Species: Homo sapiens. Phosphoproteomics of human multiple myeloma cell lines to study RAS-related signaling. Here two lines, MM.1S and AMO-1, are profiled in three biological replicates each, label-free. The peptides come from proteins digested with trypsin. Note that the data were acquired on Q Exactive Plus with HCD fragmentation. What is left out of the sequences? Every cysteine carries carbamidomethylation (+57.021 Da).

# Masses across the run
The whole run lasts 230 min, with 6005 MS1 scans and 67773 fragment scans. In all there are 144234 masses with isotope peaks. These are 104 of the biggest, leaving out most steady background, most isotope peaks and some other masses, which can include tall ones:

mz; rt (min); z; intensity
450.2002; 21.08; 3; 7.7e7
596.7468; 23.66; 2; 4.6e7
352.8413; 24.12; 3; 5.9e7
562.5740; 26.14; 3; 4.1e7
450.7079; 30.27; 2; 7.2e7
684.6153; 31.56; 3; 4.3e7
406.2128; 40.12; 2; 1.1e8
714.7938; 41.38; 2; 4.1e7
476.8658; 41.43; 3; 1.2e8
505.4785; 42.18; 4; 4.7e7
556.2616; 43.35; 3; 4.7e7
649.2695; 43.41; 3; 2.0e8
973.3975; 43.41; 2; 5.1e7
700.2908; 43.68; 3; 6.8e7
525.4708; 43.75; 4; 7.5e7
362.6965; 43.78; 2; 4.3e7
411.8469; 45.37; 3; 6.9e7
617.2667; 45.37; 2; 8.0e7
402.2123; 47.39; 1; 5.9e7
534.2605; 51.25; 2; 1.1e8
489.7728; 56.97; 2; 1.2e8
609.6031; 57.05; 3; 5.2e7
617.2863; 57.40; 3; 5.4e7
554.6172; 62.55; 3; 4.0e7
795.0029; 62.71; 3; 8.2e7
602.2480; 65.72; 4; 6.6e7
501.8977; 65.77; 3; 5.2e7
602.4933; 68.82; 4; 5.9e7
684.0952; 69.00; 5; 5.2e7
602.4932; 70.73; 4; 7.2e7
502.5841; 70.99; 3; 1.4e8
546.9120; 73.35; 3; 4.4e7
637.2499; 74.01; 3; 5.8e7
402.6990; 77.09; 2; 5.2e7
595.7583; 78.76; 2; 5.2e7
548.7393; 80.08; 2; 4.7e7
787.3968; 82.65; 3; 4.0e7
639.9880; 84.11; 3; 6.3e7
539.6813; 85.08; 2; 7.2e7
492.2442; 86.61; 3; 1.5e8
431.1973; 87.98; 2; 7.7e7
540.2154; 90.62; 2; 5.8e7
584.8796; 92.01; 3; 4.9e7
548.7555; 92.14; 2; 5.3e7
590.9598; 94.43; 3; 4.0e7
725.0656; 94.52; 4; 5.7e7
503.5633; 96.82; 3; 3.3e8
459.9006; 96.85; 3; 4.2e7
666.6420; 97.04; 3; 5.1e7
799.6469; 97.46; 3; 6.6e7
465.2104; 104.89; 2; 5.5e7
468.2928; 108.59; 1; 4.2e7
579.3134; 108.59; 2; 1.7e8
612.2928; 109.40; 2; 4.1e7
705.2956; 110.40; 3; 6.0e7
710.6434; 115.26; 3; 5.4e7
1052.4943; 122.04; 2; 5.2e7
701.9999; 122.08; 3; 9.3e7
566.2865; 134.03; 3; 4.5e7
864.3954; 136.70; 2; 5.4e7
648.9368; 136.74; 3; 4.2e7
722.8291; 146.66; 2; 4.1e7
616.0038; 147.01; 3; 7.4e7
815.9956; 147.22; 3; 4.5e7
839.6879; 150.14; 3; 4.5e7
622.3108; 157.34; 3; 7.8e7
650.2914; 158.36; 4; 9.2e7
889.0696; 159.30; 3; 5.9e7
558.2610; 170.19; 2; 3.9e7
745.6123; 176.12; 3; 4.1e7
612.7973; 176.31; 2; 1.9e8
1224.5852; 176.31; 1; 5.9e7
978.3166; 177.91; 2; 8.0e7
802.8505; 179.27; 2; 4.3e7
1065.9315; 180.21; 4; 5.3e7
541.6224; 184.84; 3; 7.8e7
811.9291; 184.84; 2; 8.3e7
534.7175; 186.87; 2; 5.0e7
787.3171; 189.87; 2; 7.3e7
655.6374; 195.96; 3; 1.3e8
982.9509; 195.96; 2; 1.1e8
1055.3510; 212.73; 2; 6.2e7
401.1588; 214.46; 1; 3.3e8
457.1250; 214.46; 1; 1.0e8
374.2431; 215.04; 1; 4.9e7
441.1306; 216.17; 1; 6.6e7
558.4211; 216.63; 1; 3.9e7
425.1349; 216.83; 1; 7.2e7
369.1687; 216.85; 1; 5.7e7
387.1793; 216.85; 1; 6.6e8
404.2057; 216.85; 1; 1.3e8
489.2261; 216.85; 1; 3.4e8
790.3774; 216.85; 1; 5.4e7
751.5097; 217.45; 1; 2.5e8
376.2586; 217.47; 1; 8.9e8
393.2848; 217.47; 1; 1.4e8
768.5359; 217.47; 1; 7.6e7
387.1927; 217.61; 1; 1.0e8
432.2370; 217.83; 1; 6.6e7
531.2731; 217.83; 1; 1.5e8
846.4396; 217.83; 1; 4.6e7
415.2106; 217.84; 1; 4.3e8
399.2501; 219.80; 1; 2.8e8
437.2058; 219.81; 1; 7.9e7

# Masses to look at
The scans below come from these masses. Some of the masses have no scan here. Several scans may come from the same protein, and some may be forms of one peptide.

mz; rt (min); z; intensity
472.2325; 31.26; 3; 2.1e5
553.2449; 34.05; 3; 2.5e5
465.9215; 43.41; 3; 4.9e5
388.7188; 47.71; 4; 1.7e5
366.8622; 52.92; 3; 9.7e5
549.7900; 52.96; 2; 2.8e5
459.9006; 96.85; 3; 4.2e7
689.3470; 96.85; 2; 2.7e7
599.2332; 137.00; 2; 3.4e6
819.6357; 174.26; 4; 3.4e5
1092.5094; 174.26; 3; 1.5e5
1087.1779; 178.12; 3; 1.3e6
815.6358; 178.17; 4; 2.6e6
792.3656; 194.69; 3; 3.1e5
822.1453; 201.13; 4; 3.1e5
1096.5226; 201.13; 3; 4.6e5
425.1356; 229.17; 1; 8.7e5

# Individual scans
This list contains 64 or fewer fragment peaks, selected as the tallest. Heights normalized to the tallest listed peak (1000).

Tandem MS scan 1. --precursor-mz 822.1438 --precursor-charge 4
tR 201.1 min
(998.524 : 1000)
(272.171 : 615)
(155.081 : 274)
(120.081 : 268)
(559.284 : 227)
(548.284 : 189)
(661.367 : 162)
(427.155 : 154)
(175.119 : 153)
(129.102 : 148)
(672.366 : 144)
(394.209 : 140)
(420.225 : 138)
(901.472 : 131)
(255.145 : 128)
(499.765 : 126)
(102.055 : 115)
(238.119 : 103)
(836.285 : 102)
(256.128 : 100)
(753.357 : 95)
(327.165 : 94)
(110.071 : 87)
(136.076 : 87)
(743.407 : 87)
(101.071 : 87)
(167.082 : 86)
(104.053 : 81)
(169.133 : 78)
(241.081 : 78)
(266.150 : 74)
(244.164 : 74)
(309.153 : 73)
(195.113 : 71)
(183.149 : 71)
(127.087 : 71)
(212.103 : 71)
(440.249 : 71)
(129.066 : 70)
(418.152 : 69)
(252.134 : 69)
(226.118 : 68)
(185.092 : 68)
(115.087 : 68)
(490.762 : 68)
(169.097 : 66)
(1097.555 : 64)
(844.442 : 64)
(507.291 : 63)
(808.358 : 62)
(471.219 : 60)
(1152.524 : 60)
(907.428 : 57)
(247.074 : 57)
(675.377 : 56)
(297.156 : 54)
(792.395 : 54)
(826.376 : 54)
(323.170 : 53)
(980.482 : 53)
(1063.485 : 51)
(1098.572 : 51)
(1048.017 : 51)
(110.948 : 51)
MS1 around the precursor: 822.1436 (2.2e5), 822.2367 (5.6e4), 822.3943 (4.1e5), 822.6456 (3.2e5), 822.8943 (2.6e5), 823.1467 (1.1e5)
Assignment: QSS[Phospho]PSTNAALPGPPAQLMDSSAVPGTALGTEPR - 0.50 / QS[Phospho]SPSTNAALPGPPAQLMDSSAVPGTALGTEPR - 0.20 / QSSPS[Phospho]TNAALPGPPAQLMDSSAVPGTALGTEPR - 0.10 / QSSPST[Phospho]NAALPGPPAQLMDSSAVPGTALGTEPR - 0.05
These differ only in where the modification sits.
Fragment annotation, taking the likeliest candidate: 998.524 -> y10, 272.171 -> y2, 155.081 -> internal-PG, 559.284 -> y5, 548.284 -> internal-PGPPAQ, 175.119 -> y1, 672.366 -> y6, 394.209 -> internal-PPAQ, 420.225 -> internal-PGPPA, 901.472 -> y9, 255.145 -> y2-17, 499.765 -> y10(2+), 102.055 -> imm E, 238.119 -> internal-PGT-18, 836.285 -> b8-17, 256.128 -> internal-PGT, 327.165 -> internal-PGTA, 743.407 -> y7, 101.071 -> a1, 167.082 -> internal-PS-18, 104.053 -> imm M, 266.150 -> internal-PPA, 195.113 -> internal-PP, 127.087 -> internal-PG-28, 440.249 -> internal-PGTAL, 252.134 -> internal-PGP, 185.092 -> internal-PS, 490.762 -> y10-18(2+), 169.097 -> internal-PA, 507.291 -> internal-PPAQL, 471.219 -> internal-PSTNA, 247.074 -> internal-MD, 297.156 -> internal-PAQ, 323.170 -> internal-GPPA, 1048.017 -> y21(2+)

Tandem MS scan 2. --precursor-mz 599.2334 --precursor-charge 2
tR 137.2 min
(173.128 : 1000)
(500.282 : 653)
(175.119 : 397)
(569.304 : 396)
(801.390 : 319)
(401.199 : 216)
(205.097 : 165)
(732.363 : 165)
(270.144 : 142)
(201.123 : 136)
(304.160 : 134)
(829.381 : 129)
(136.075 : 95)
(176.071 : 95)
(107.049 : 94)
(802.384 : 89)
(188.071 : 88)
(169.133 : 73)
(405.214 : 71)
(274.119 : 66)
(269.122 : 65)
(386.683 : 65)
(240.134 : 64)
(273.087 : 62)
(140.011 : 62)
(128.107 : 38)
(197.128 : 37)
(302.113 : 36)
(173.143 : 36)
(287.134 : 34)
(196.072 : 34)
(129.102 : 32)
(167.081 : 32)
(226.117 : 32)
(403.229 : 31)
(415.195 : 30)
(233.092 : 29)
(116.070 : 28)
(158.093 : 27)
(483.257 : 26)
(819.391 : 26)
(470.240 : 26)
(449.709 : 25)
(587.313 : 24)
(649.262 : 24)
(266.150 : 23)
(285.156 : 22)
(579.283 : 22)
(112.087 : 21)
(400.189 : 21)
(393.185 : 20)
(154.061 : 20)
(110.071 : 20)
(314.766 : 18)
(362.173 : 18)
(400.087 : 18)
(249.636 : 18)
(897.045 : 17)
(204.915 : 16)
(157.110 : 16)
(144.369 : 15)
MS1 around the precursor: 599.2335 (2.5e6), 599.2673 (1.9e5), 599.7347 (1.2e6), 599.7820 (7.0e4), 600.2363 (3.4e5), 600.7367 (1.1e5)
Assignment: SLS[Phospho]YS[Phospho]PVER - 0.80 / S[Phospho]LSYS[Phospho]PVER - 0.15
These differ only in where the modification sits.
Fragment annotation, taking the likeliest candidate: 173.128 -> a2, 500.282 -> y4, 175.119 -> y1, 569.304 -> y5-98, 732.363 -> y6-98, 270.144 -> b3-98, 201.123 -> b2, 304.160 -> y2, 136.075 -> imm Y, 169.133 -> internal-PV-28, 197.128 -> internal-PV, 287.134 -> y2-17, 403.229 -> y3, 158.093 -> y1-17, 483.257 -> y4-17, 285.156 -> y5-98(2+), 112.087 -> imm R-17, 157.110 -> y1-18

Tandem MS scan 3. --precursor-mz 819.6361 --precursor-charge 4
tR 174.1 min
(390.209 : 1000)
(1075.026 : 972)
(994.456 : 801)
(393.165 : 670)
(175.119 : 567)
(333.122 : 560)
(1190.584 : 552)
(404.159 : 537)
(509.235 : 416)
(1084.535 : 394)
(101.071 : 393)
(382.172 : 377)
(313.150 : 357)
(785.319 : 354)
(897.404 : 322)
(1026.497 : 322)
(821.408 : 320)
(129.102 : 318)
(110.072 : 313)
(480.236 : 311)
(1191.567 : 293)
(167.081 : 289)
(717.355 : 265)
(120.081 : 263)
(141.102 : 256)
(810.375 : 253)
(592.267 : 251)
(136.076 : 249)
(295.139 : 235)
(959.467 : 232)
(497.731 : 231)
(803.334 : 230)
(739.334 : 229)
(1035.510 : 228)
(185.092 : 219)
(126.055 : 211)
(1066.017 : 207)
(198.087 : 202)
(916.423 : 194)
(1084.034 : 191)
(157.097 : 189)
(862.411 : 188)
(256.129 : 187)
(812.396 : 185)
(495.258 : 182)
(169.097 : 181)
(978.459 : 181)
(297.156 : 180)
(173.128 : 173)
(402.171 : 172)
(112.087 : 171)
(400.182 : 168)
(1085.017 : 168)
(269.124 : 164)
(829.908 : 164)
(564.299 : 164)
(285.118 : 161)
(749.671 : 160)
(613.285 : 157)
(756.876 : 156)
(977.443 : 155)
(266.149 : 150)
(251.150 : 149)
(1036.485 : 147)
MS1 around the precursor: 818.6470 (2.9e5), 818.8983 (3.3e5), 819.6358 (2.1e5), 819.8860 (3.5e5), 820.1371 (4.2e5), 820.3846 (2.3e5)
Assignment: M[Oxidation]GQAPSQSLLPPAQDQPRS[Phospho]PVPSAFSDQSR - 0.99
Fragment annotation: 390.209 -> y3, 1075.026 -> y20-98(2+), 994.456 -> y9, 175.119 -> y1, 333.122 -> b3, 1190.584 -> y11, 404.159 -> b4, 509.235 -> internal-PPAQD, 101.071 -> imm Q, 313.150 -> internal-PSQ, 785.319 -> b8-18, 897.404 -> y8, 1026.497 -> y19-98(2+), 167.081 -> internal-PS-18, 120.081 -> imm F, 141.102 -> internal-AP-28, 810.375 -> y7, 592.267 -> y5, 295.139 -> internal-PSQ-18, 497.731 -> y9(2+), 803.334 -> b8, 739.334 -> y6, 185.092 -> internal-PS, 916.423 -> b9, 157.097 -> internal-PS-28, 256.129 -> internal-APS, 169.097 -> internal-AP, 297.156 -> internal-QAP, 112.087 -> imm R-17, 400.182 -> internal-PSQS, 269.124 -> b3-64, 749.671 -> y20(3+), 756.876 -> y14-98(2+), 266.149 -> internal-PPA

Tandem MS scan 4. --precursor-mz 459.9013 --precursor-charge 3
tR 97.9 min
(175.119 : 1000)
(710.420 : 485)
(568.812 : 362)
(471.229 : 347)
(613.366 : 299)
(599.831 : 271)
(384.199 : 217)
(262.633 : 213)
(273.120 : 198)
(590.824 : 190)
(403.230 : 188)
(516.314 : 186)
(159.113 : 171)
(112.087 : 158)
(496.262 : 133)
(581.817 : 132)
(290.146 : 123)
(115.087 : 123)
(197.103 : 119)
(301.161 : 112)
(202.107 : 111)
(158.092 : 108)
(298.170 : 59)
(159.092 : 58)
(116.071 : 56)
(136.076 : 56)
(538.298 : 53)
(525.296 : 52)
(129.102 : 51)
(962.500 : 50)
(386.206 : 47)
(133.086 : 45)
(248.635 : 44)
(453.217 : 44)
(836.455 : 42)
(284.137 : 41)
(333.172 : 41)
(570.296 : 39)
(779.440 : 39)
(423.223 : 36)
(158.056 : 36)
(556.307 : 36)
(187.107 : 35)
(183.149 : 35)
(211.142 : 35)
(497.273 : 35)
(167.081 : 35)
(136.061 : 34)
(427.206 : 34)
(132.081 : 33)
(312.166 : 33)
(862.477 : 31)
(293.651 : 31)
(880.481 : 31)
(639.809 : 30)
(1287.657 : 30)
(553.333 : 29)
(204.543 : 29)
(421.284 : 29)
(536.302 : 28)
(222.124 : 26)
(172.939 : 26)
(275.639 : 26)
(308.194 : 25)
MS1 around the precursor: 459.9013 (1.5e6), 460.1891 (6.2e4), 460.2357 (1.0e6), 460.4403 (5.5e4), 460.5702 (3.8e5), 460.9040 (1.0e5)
Assignment: VSGRTS[Phospho]PPLLDR - 0.90
Fragment annotation: 175.119 -> y1, 710.420 -> y6, 613.366 -> y5, 273.120 -> y2-17, 590.824 -> y11-98(2+), 403.230 -> y3, 516.314 -> y4, 159.113 -> a2, 112.087 -> imm R-17, 290.146 -> y2, 301.161 -> internal-SGR, 158.092 -> y1-17, 386.206 -> y3-17, 570.296 -> b6-98, 779.440 -> y7-98, 187.107 -> b2, 183.149 -> internal-PL-28, 211.142 -> internal-PL, 880.481 -> y8-98, 639.809 -> y11(2+), 421.284 -> internal-PPLL, 308.194 -> internal-PPL

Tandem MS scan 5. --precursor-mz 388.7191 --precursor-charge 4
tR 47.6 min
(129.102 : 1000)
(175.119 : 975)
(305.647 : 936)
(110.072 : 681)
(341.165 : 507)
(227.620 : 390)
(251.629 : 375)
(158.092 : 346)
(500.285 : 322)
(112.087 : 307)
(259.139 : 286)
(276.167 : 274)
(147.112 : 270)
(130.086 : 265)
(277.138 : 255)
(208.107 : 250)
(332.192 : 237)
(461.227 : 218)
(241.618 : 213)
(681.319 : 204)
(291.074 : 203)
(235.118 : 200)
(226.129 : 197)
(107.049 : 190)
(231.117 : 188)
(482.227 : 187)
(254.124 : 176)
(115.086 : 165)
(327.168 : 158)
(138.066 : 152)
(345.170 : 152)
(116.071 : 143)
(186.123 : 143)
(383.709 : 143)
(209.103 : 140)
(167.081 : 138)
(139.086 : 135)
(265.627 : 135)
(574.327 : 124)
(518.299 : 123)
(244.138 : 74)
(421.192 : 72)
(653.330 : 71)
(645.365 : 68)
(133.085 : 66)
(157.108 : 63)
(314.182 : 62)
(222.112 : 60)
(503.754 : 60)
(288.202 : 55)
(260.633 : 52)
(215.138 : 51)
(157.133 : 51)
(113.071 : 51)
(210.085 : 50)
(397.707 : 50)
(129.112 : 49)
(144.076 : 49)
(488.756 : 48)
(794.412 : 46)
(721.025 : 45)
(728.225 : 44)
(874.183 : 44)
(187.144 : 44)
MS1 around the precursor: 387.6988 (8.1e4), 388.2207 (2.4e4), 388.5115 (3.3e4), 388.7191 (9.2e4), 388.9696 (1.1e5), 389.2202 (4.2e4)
Assignment: RMGHAGAIIAGGKGGAK - 0.99
Fragment annotation: 129.102 -> y1-18, 305.647 -> b6(2+), 110.072 -> imm H, 341.165 -> b7(2+), 500.285 -> y6-17, 112.087 -> imm R-17, 147.112 -> y1, 130.086 -> y1-17, 277.138 -> b5(2+), 332.192 -> y4, 241.618 -> b4(2+), 681.319 -> b7, 482.227 -> b4, 345.170 -> b3, 574.327 -> y7, 653.330 -> a7, 645.365 -> y8, 314.182 -> y4-18, 397.707 -> b8(2+), 129.112 -> a1, 794.412 -> b8

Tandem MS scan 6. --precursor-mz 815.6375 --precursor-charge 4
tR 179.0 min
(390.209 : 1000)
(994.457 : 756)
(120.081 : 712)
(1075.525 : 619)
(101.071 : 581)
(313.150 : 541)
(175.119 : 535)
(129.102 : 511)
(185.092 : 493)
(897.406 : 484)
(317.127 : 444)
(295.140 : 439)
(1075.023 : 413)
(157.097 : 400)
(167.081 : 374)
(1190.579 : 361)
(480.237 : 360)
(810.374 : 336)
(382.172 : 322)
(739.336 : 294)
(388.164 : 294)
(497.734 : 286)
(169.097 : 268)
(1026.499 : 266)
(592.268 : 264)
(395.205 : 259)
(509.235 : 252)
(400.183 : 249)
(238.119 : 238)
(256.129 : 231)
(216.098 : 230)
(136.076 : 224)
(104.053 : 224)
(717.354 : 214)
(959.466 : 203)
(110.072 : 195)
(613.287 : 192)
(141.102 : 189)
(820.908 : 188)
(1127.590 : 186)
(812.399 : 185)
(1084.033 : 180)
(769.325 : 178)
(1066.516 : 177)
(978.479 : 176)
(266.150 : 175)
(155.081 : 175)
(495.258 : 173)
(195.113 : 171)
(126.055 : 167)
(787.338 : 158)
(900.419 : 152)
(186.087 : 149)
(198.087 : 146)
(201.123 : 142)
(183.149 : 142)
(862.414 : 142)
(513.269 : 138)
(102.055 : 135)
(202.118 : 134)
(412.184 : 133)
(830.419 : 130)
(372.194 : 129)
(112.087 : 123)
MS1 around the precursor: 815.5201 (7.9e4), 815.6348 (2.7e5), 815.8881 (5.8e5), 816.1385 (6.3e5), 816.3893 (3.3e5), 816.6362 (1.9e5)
Compared with scan 3, the neutral mass is about 15.99 Da lighter. The peaks in common include that scan's y3, y5, y6, y7, y8, y9, y9(2+) and y11. Moved by the same mass: scan 3's b3 to 317.127, b4 to 388.164, b8 to 787.338, b9 to 900.419.
Assignment: MGQAPSQSLLPPAQDQPRS[Phospho]PVPSAFSDQSR - 0.99
Fragment annotation: 390.209 -> y3, 994.457 -> y9, 120.081 -> imm F, 1075.525 -> y20-98(2+) isotope, 101.071 -> imm Q, 313.150 -> internal-PSQ, 175.119 -> y1, 185.092 -> internal-PS, 897.406 -> y8, 317.127 -> b3, 295.140 -> internal-PSQ-18, 1075.023 -> y20-98(2+), 157.097 -> internal-PS-28, 167.081 -> internal-PS-18, 1190.579 -> y11, 810.374 -> y7, 739.336 -> y6, 388.164 -> b4, 497.734 -> y9(2+), 169.097 -> internal-AP, 1026.499 -> y19-98(2+), 592.268 -> y5, 509.235 -> internal-PPAQD, 400.183 -> internal-PSQS, 238.119 -> internal-APS-18, 256.129 -> internal-APS, 216.098 -> internal-SQ, 104.053 -> imm M, 141.102 -> internal-AP-28, 820.908 -> y15-98(2+), 769.325 -> b8-18, 266.150 -> internal-PPA, 195.113 -> internal-PP, 787.338 -> b8, 900.419 -> b9, 186.087 -> internal-GQ, 198.087 -> internal-SQ-18, 201.123 -> internal-SL, 513.269 -> internal-PSQSL, 412.184 -> internal-PAQD, 372.194 -> y3-18, 112.087 -> imm R-17

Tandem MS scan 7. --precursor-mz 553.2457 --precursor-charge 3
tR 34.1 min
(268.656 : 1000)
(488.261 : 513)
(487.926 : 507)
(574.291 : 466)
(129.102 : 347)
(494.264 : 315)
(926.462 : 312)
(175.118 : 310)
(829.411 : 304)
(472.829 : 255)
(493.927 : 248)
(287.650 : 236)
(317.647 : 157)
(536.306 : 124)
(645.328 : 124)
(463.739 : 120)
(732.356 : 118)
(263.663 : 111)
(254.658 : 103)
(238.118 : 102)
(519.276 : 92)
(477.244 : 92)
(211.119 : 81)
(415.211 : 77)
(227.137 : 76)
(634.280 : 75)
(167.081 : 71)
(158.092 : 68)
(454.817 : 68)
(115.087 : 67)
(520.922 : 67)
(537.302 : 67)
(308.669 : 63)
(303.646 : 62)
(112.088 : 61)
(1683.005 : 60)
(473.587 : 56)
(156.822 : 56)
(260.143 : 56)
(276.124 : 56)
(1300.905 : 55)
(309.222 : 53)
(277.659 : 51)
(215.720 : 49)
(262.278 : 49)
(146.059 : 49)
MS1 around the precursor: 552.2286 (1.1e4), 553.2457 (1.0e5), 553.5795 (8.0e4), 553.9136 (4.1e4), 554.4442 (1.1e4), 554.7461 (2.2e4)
Assignment: ARS[Phospho]RT[Phospho]PPSAPSQSR - 0.99
Fragment annotation: 574.291 -> y5, 926.462 -> y9, 175.118 -> y1, 829.411 -> y8, 287.650 -> y5(2+), 317.647 -> b5-98(2+), 645.328 -> y6, 463.739 -> y9(2+), 732.356 -> y7, 477.244 -> y4, 211.119 -> b2-17, 415.211 -> y8(2+), 227.137 -> b4-98(2+), 634.280 -> b5-98, 158.092 -> y1-17, 112.088 -> imm R-17, 276.124 -> b4(2+)

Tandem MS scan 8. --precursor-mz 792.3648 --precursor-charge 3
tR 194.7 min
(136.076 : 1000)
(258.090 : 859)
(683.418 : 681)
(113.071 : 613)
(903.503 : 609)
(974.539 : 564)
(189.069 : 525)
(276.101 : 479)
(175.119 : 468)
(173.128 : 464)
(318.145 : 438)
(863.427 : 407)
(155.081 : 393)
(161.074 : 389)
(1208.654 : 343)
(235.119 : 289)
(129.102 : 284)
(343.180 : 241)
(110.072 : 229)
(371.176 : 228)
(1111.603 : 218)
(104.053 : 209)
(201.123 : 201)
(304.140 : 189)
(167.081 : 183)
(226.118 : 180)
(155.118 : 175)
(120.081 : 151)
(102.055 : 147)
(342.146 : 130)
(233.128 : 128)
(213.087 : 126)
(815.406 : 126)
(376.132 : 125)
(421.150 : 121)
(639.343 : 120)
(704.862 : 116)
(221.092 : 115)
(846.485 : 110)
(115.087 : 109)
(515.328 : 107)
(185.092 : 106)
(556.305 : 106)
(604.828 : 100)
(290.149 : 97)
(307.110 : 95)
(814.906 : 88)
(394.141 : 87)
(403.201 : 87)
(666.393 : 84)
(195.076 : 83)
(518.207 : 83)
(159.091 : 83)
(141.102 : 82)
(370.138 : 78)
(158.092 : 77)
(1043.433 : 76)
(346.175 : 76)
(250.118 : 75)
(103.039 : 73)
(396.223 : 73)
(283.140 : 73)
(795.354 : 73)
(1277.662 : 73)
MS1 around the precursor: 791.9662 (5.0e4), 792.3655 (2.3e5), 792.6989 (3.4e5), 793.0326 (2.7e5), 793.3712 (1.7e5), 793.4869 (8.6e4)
Assignment: GMSIYPGYMS[Phospho]PHAGYPAGGLLR - 0.99
Fragment annotation: 136.076 -> imm Y, 258.090 -> b3-18, 683.418 -> y7, 903.503 -> y9, 974.539 -> y10, 189.069 -> b2, 276.101 -> b3, 175.119 -> y1, 173.128 -> internal-SI-28, 318.145 -> internal-YPG, 863.427 -> y17-98(2+), 155.081 -> internal-PG, 161.074 -> a2, 1208.654 -> y12, 235.119 -> internal-PH, 110.072 -> imm H, 371.176 -> b4-18, 1111.603 -> y11, 104.053 -> imm M, 201.123 -> internal-SI, 226.118 -> internal-PAG, 815.406 -> y16-98(2+) isotope, 639.343 -> y13-98(2+), 704.862 -> y14-98(2+), 221.092 -> internal-GY, 846.485 -> y8, 515.328 -> y5, 556.305 -> y11(2+), 604.828 -> y12(2+), 814.906 -> y16-98(2+), 666.393 -> y7-17, 158.092 -> y1-17, 396.223 -> internal-PAGGL, 283.140 -> internal-PAGG, 1277.662 -> y13-98

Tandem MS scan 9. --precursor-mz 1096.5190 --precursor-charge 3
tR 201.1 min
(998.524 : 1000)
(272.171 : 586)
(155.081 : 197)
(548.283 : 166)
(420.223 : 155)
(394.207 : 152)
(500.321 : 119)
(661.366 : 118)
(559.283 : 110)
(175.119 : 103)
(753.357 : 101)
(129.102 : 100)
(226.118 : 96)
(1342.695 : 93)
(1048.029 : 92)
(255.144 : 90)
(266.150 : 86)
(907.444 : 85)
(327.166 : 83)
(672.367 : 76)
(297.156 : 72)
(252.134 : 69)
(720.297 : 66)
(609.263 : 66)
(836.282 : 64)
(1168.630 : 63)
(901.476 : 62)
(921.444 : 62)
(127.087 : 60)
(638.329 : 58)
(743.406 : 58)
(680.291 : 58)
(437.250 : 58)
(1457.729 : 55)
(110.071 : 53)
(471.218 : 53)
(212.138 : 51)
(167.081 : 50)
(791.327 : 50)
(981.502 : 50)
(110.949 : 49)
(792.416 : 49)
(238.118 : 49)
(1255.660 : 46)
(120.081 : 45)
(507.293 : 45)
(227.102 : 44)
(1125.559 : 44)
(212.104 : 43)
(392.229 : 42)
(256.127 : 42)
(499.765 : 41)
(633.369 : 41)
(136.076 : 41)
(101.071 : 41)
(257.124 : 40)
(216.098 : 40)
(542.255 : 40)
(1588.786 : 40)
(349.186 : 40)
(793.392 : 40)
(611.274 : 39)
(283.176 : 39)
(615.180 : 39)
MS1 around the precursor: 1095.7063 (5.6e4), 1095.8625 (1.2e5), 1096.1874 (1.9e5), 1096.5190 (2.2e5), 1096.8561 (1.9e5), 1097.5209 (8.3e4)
Assignment: QSS[Phospho]PSTNAALPGPPAQLMDSSAVPGTALGTEPR as its M+2 isotope - 0.60 / QSSPS[Phospho]TNAALPGPPAQLMDSSAVPGTALGTEPR as its M+2 isotope - 0.10 / QSSPST[Phospho]NAALPGPPAQLMDSSAVPGTALGTEPR as its M+2 isotope - 0.05 / QSSPS[Phospho]TN[Deamidated]AALPGPPAQLMDSSAVPGTALGTEPR as its M+1 isotope - 0.05
Fragment annotation, taking the likeliest candidate: 998.524 -> y10, 272.171 -> y2, 155.081 -> internal-PG, 548.283 -> internal-PGPPAQ, 420.223 -> internal-PGPPA, 394.207 -> internal-PPAQ, 559.283 -> y5, 175.119 -> y1, 1342.695 -> y14, 1048.029 -> y21(2+), 255.144 -> y2-17, 266.150 -> internal-PPA, 327.166 -> internal-PGTA, 672.367 -> y6, 297.156 -> internal-PAQ, 252.134 -> internal-PGP, 836.282 -> b8-17, 1168.630 -> y12, 901.476 -> y9, 127.087 -> internal-PG-28, 638.329 -> internal-PPAQLM, 743.406 -> y7, 1457.729 -> y15, 471.218 -> internal-PSTNA, 981.502 -> y10-17, 238.118 -> internal-PGT-18, 1255.660 -> y13, 507.293 -> internal-PPAQL, 227.102 -> internal-EP, 256.127 -> internal-PGT, 499.765 -> y10(2+), 101.071 -> a1, 257.124 -> internal-NAA, 216.098 -> b2, 542.255 -> y5-17, 349.186 -> internal-PGPP

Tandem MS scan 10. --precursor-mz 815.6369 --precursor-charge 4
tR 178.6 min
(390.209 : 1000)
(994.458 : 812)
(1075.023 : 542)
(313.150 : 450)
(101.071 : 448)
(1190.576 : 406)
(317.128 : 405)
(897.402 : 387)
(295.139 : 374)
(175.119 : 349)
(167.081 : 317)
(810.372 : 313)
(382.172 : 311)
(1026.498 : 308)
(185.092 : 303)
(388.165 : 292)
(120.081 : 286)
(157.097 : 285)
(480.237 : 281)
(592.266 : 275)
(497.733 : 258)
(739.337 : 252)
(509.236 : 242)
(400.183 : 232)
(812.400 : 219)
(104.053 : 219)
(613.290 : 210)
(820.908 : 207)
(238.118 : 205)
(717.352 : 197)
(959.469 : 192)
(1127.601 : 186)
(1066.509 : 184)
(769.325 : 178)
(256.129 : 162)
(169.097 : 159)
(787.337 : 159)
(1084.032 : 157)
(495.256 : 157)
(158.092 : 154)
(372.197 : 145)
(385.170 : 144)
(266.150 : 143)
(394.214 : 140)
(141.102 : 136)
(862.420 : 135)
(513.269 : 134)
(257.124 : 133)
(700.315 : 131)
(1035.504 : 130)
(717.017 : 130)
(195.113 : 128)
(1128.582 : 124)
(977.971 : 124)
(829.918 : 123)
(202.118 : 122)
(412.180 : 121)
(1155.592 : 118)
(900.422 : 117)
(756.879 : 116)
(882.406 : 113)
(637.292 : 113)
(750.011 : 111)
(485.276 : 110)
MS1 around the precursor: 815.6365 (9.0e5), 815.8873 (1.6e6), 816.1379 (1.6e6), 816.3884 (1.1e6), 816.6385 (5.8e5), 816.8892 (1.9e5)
The same precursor as scan 6 and at about the same time. The peaks in common include scan 6's y3, y5, y6, y7, y8, y9, y9(2+) and y11.
Assignment: MGQAPSQSLLPPAQDQPRS[Phospho]PVPSAFSDQSR - 0.99
Fragment annotation: 390.209 -> y3, 994.458 -> y9, 1075.023 -> y20-98(2+), 313.150 -> internal-PSQ, 101.071 -> imm Q, 1190.576 -> y11, 317.128 -> b3, 897.402 -> y8, 295.139 -> internal-PSQ-18, 175.119 -> y1, 167.081 -> internal-PS-18, 810.372 -> y7, 1026.498 -> y19-98(2+), 185.092 -> internal-PS, 388.165 -> b4, 120.081 -> imm F, 157.097 -> internal-PS-28, 592.266 -> y5, 497.733 -> y9(2+), 739.337 -> y6, 509.236 -> internal-PPAQD, 400.183 -> internal-PSQS, 104.053 -> imm M, 820.908 -> y15-98(2+), 238.118 -> internal-APS-18, 769.325 -> b8-18, 256.129 -> internal-APS, 169.097 -> internal-AP, 787.337 -> b8, 158.092 -> y1-17, 372.197 -> y3-18, 266.150 -> internal-PPA, 141.102 -> internal-AP-28, 513.269 -> internal-PSQSL, 257.124 -> internal-GQA, 195.113 -> internal-PP, 977.971 -> y18-98(2+), 412.180 -> internal-PAQD, 900.422 -> b9, 756.879 -> y14-98(2+), 882.406 -> b9-18, 637.292 -> internal-PPAQDQ

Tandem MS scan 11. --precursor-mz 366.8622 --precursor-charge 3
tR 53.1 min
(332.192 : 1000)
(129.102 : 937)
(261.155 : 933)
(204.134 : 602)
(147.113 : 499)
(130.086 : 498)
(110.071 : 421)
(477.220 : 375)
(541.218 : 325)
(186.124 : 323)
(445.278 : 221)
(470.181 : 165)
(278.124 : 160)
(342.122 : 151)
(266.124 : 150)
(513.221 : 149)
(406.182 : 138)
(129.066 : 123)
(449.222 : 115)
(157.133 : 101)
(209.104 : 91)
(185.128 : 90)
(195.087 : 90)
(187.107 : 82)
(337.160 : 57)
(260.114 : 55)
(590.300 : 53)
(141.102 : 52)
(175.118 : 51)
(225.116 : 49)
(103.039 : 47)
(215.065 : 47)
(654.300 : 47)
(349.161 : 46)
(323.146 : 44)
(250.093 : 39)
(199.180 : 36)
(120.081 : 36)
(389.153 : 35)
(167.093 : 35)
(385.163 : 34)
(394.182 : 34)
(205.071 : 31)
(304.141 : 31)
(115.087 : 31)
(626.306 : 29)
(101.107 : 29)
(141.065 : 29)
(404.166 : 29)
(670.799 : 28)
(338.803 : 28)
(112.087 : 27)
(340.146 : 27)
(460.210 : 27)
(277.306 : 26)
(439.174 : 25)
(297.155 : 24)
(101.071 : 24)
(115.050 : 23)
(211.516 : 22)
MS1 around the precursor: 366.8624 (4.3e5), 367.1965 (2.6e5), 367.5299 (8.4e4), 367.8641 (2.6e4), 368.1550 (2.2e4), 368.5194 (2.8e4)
Assignment: M[Oxidation]GHAGAIIAGGK - 0.98
Fragment annotation: 332.192 -> y4, 129.102 -> y1-18, 261.155 -> y3, 204.134 -> y2, 147.113 -> y1, 130.086 -> y1-17, 110.071 -> imm H, 477.220 -> b6-64, 541.218 -> b6, 186.124 -> y2-18, 445.278 -> y5, 470.181 -> b5, 278.124 -> b3-64, 342.122 -> b3, 266.124 -> internal-GHA, 513.221 -> a6, 406.182 -> b5-64, 129.066 -> internal-AG, 157.133 -> internal-AI-28, 209.104 -> internal-HA, 185.128 -> internal-AI, 195.087 -> internal-GH, 187.107 -> y2-17, 337.160 -> internal-HAGA, 590.300 -> b7-64, 654.300 -> b7, 349.161 -> b4-64, 323.146 -> internal-GHAG, 167.093 -> internal-GH-28, 626.306 -> a7, 101.107 -> imm K, 141.065 -> b2-64, 101.071 -> internal-AG-28, 115.050 -> internal-GG

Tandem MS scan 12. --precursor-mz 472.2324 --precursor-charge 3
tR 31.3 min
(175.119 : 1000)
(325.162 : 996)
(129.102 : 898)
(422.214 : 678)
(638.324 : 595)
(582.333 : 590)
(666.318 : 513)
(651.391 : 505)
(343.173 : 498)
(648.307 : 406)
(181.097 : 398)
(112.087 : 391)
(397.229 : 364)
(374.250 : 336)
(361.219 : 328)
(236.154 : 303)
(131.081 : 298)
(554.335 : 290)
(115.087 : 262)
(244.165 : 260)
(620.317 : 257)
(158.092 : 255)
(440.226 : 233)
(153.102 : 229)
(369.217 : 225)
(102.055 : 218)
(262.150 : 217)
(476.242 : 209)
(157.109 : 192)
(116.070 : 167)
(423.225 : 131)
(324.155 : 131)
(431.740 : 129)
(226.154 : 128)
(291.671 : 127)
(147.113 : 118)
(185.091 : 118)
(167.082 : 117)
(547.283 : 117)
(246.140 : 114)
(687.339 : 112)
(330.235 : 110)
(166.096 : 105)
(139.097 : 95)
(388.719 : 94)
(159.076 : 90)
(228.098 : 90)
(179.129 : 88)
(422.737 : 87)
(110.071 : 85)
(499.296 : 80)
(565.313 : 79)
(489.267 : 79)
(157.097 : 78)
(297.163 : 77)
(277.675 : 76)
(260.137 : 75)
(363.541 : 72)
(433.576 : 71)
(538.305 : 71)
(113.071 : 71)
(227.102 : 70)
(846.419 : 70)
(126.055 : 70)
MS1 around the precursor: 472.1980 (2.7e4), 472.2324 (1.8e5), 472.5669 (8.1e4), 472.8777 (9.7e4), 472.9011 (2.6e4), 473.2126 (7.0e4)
Assignment: EGRPPEPT[Phospho]PAKR - 0.99
Fragment annotation: 175.119 -> y1, 325.162 -> b3-18, 422.214 -> b4-18, 638.324 -> a6, 666.318 -> b6, 651.391 -> y6-98, 343.173 -> b3, 648.307 -> b6-18, 112.087 -> imm R-17, 374.250 -> y3, 236.154 -> y4(2+), 554.335 -> y5-98, 158.092 -> y1-17, 440.226 -> b4, 102.055 -> a1, 157.109 -> y1-18, 324.155 -> internal-PPE, 159.076 -> a2, 277.675 -> y5-98(2+), 260.137 -> b5-18(2+), 227.102 -> internal-PE, 846.419 -> b8-98

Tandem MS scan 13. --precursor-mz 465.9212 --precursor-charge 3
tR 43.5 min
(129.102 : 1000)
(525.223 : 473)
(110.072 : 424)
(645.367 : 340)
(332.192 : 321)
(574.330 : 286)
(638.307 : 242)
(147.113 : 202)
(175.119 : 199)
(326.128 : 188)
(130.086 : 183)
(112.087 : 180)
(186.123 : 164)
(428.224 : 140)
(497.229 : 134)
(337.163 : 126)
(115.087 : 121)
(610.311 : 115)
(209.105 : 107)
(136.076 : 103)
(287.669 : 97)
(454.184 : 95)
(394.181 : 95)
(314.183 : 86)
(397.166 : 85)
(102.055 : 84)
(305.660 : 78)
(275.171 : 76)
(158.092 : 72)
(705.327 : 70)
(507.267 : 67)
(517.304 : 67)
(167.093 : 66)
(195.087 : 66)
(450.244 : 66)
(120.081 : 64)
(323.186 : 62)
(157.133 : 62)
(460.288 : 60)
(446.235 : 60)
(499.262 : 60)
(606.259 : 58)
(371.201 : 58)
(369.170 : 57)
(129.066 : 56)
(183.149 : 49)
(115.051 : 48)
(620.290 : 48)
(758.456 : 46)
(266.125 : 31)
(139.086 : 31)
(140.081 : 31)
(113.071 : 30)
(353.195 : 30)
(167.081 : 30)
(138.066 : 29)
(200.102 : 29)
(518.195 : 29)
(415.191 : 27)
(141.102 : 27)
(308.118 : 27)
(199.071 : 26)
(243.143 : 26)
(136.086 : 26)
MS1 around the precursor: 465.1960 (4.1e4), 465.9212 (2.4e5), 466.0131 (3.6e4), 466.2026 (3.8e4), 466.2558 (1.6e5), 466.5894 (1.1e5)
Relative to scan 5, the neutral mass is about 156.11 Da lighter. Recurring here: scan 5's y1, y4, y7 and y8. Shifted by that mass: that scan's b4 to 326.128 (b3 here), b7 to 525.223 (b6 here), b8 to 638.307 (b7 here).
Assignment: MGHAGAIIAGGKGGAK - 0.99
Fragment annotation: 129.102 -> y1-18, 525.223 -> b6, 110.072 -> imm H, 645.367 -> y8, 332.192 -> y4, 574.330 -> y7, 638.307 -> b7, 147.113 -> y1, 326.128 -> b3, 130.086 -> y1-17, 186.123 -> internal-GK, 497.229 -> a6, 337.163 -> internal-HAGA, 610.311 -> a7, 209.105 -> internal-HA, 287.669 -> y7(2+), 454.184 -> b5, 314.183 -> y4-18, 397.166 -> b4, 275.171 -> y3, 517.304 -> y6, 167.093 -> internal-GH-28, 195.087 -> internal-GH, 323.186 -> y8(2+), 460.288 -> y5, 369.170 -> a4, 129.066 -> internal-AG, 115.051 -> internal-GG, 620.290 -> b7-18, 758.456 -> y9, 266.125 -> internal-GHA, 200.102 -> internal-AGA, 308.118 -> b3-18, 243.143 -> internal-GGK

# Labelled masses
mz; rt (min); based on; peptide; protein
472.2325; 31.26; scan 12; EGRPPEPT[Phospho]PAKR; SRRM2
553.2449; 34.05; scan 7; ARS[Phospho]RT[Phospho]PPSAPSQSR; SRRM2
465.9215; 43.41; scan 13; MGHAGAIIAGGKGGAK; SUCLG1
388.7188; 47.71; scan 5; RMGHAGAIIAGGKGGAK; SUCLG1
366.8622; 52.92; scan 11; M[Oxidation]GHAGAIIAGGK; SUCLG1
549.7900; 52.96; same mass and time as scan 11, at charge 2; M[Oxidation]GHAGAIIAGGK; SUCLG1
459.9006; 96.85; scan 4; VSGRTS[Phospho]PPLLDR; SRRM2
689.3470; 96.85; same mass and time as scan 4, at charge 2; VSGRTS[Phospho]PPLLDR; SRRM2
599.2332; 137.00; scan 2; SLS[Phospho]YS[Phospho]PVER (site uncertain); SRRM2
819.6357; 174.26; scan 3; M[Oxidation]GQAPSQSLLPPAQDQPRS[Phospho]PVPSAFSDQSR; SRRM2
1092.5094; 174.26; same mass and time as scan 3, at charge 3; M[Oxidation]GQAPSQSLLPPAQDQPRS[Phospho]PVPSAFSDQSR; SRRM2
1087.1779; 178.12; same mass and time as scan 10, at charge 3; MGQAPSQSLLPPAQDQPRS[Phospho]PVPSAFSDQSR; SRRM2
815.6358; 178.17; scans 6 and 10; MGQAPSQSLLPPAQDQPRS[Phospho]PVPSAFSDQSR; SRRM2
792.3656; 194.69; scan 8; GMSIYPGYMS[Phospho]PHAGYPAGGLLR; RAD54L2
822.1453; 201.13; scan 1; QSS[Phospho]PSTNAALPGPPAQLMDSSAVPGTALGTEPR (site uncertain); RAD54L2
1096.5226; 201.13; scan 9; QSS[Phospho]PSTNAALPGPPAQLMDSSAVPGTALGTEPR as its M+2 isotope (modification uncertain); RAD54L2
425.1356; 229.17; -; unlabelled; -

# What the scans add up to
- Scans 1, 8 and 9: 2 peptides of Helicase ARIP4 (RAD54L2, Q9Y4B4). These scans cover residues 1193-1225 and 1412-1433 of its 1467 residues.
- Scans 2, 3, 4, 6, 7, 10 and 12: 5 peptides of Serine/arginine repetitive matrix protein 2 (SRRM2, Q9UQ35). These scans cover residues 2393-2418, 2431-2460, 2592-2603 and 2690-2698 of its 2752 residues.
- Scans 5, 11 and 13: 3 peptides of Succinate--CoA ligase [ADP/GDP-forming] subunit alpha, mitochondrial (SUCLG1, P53597). These scans cover residues 296-312 of its 346 residues.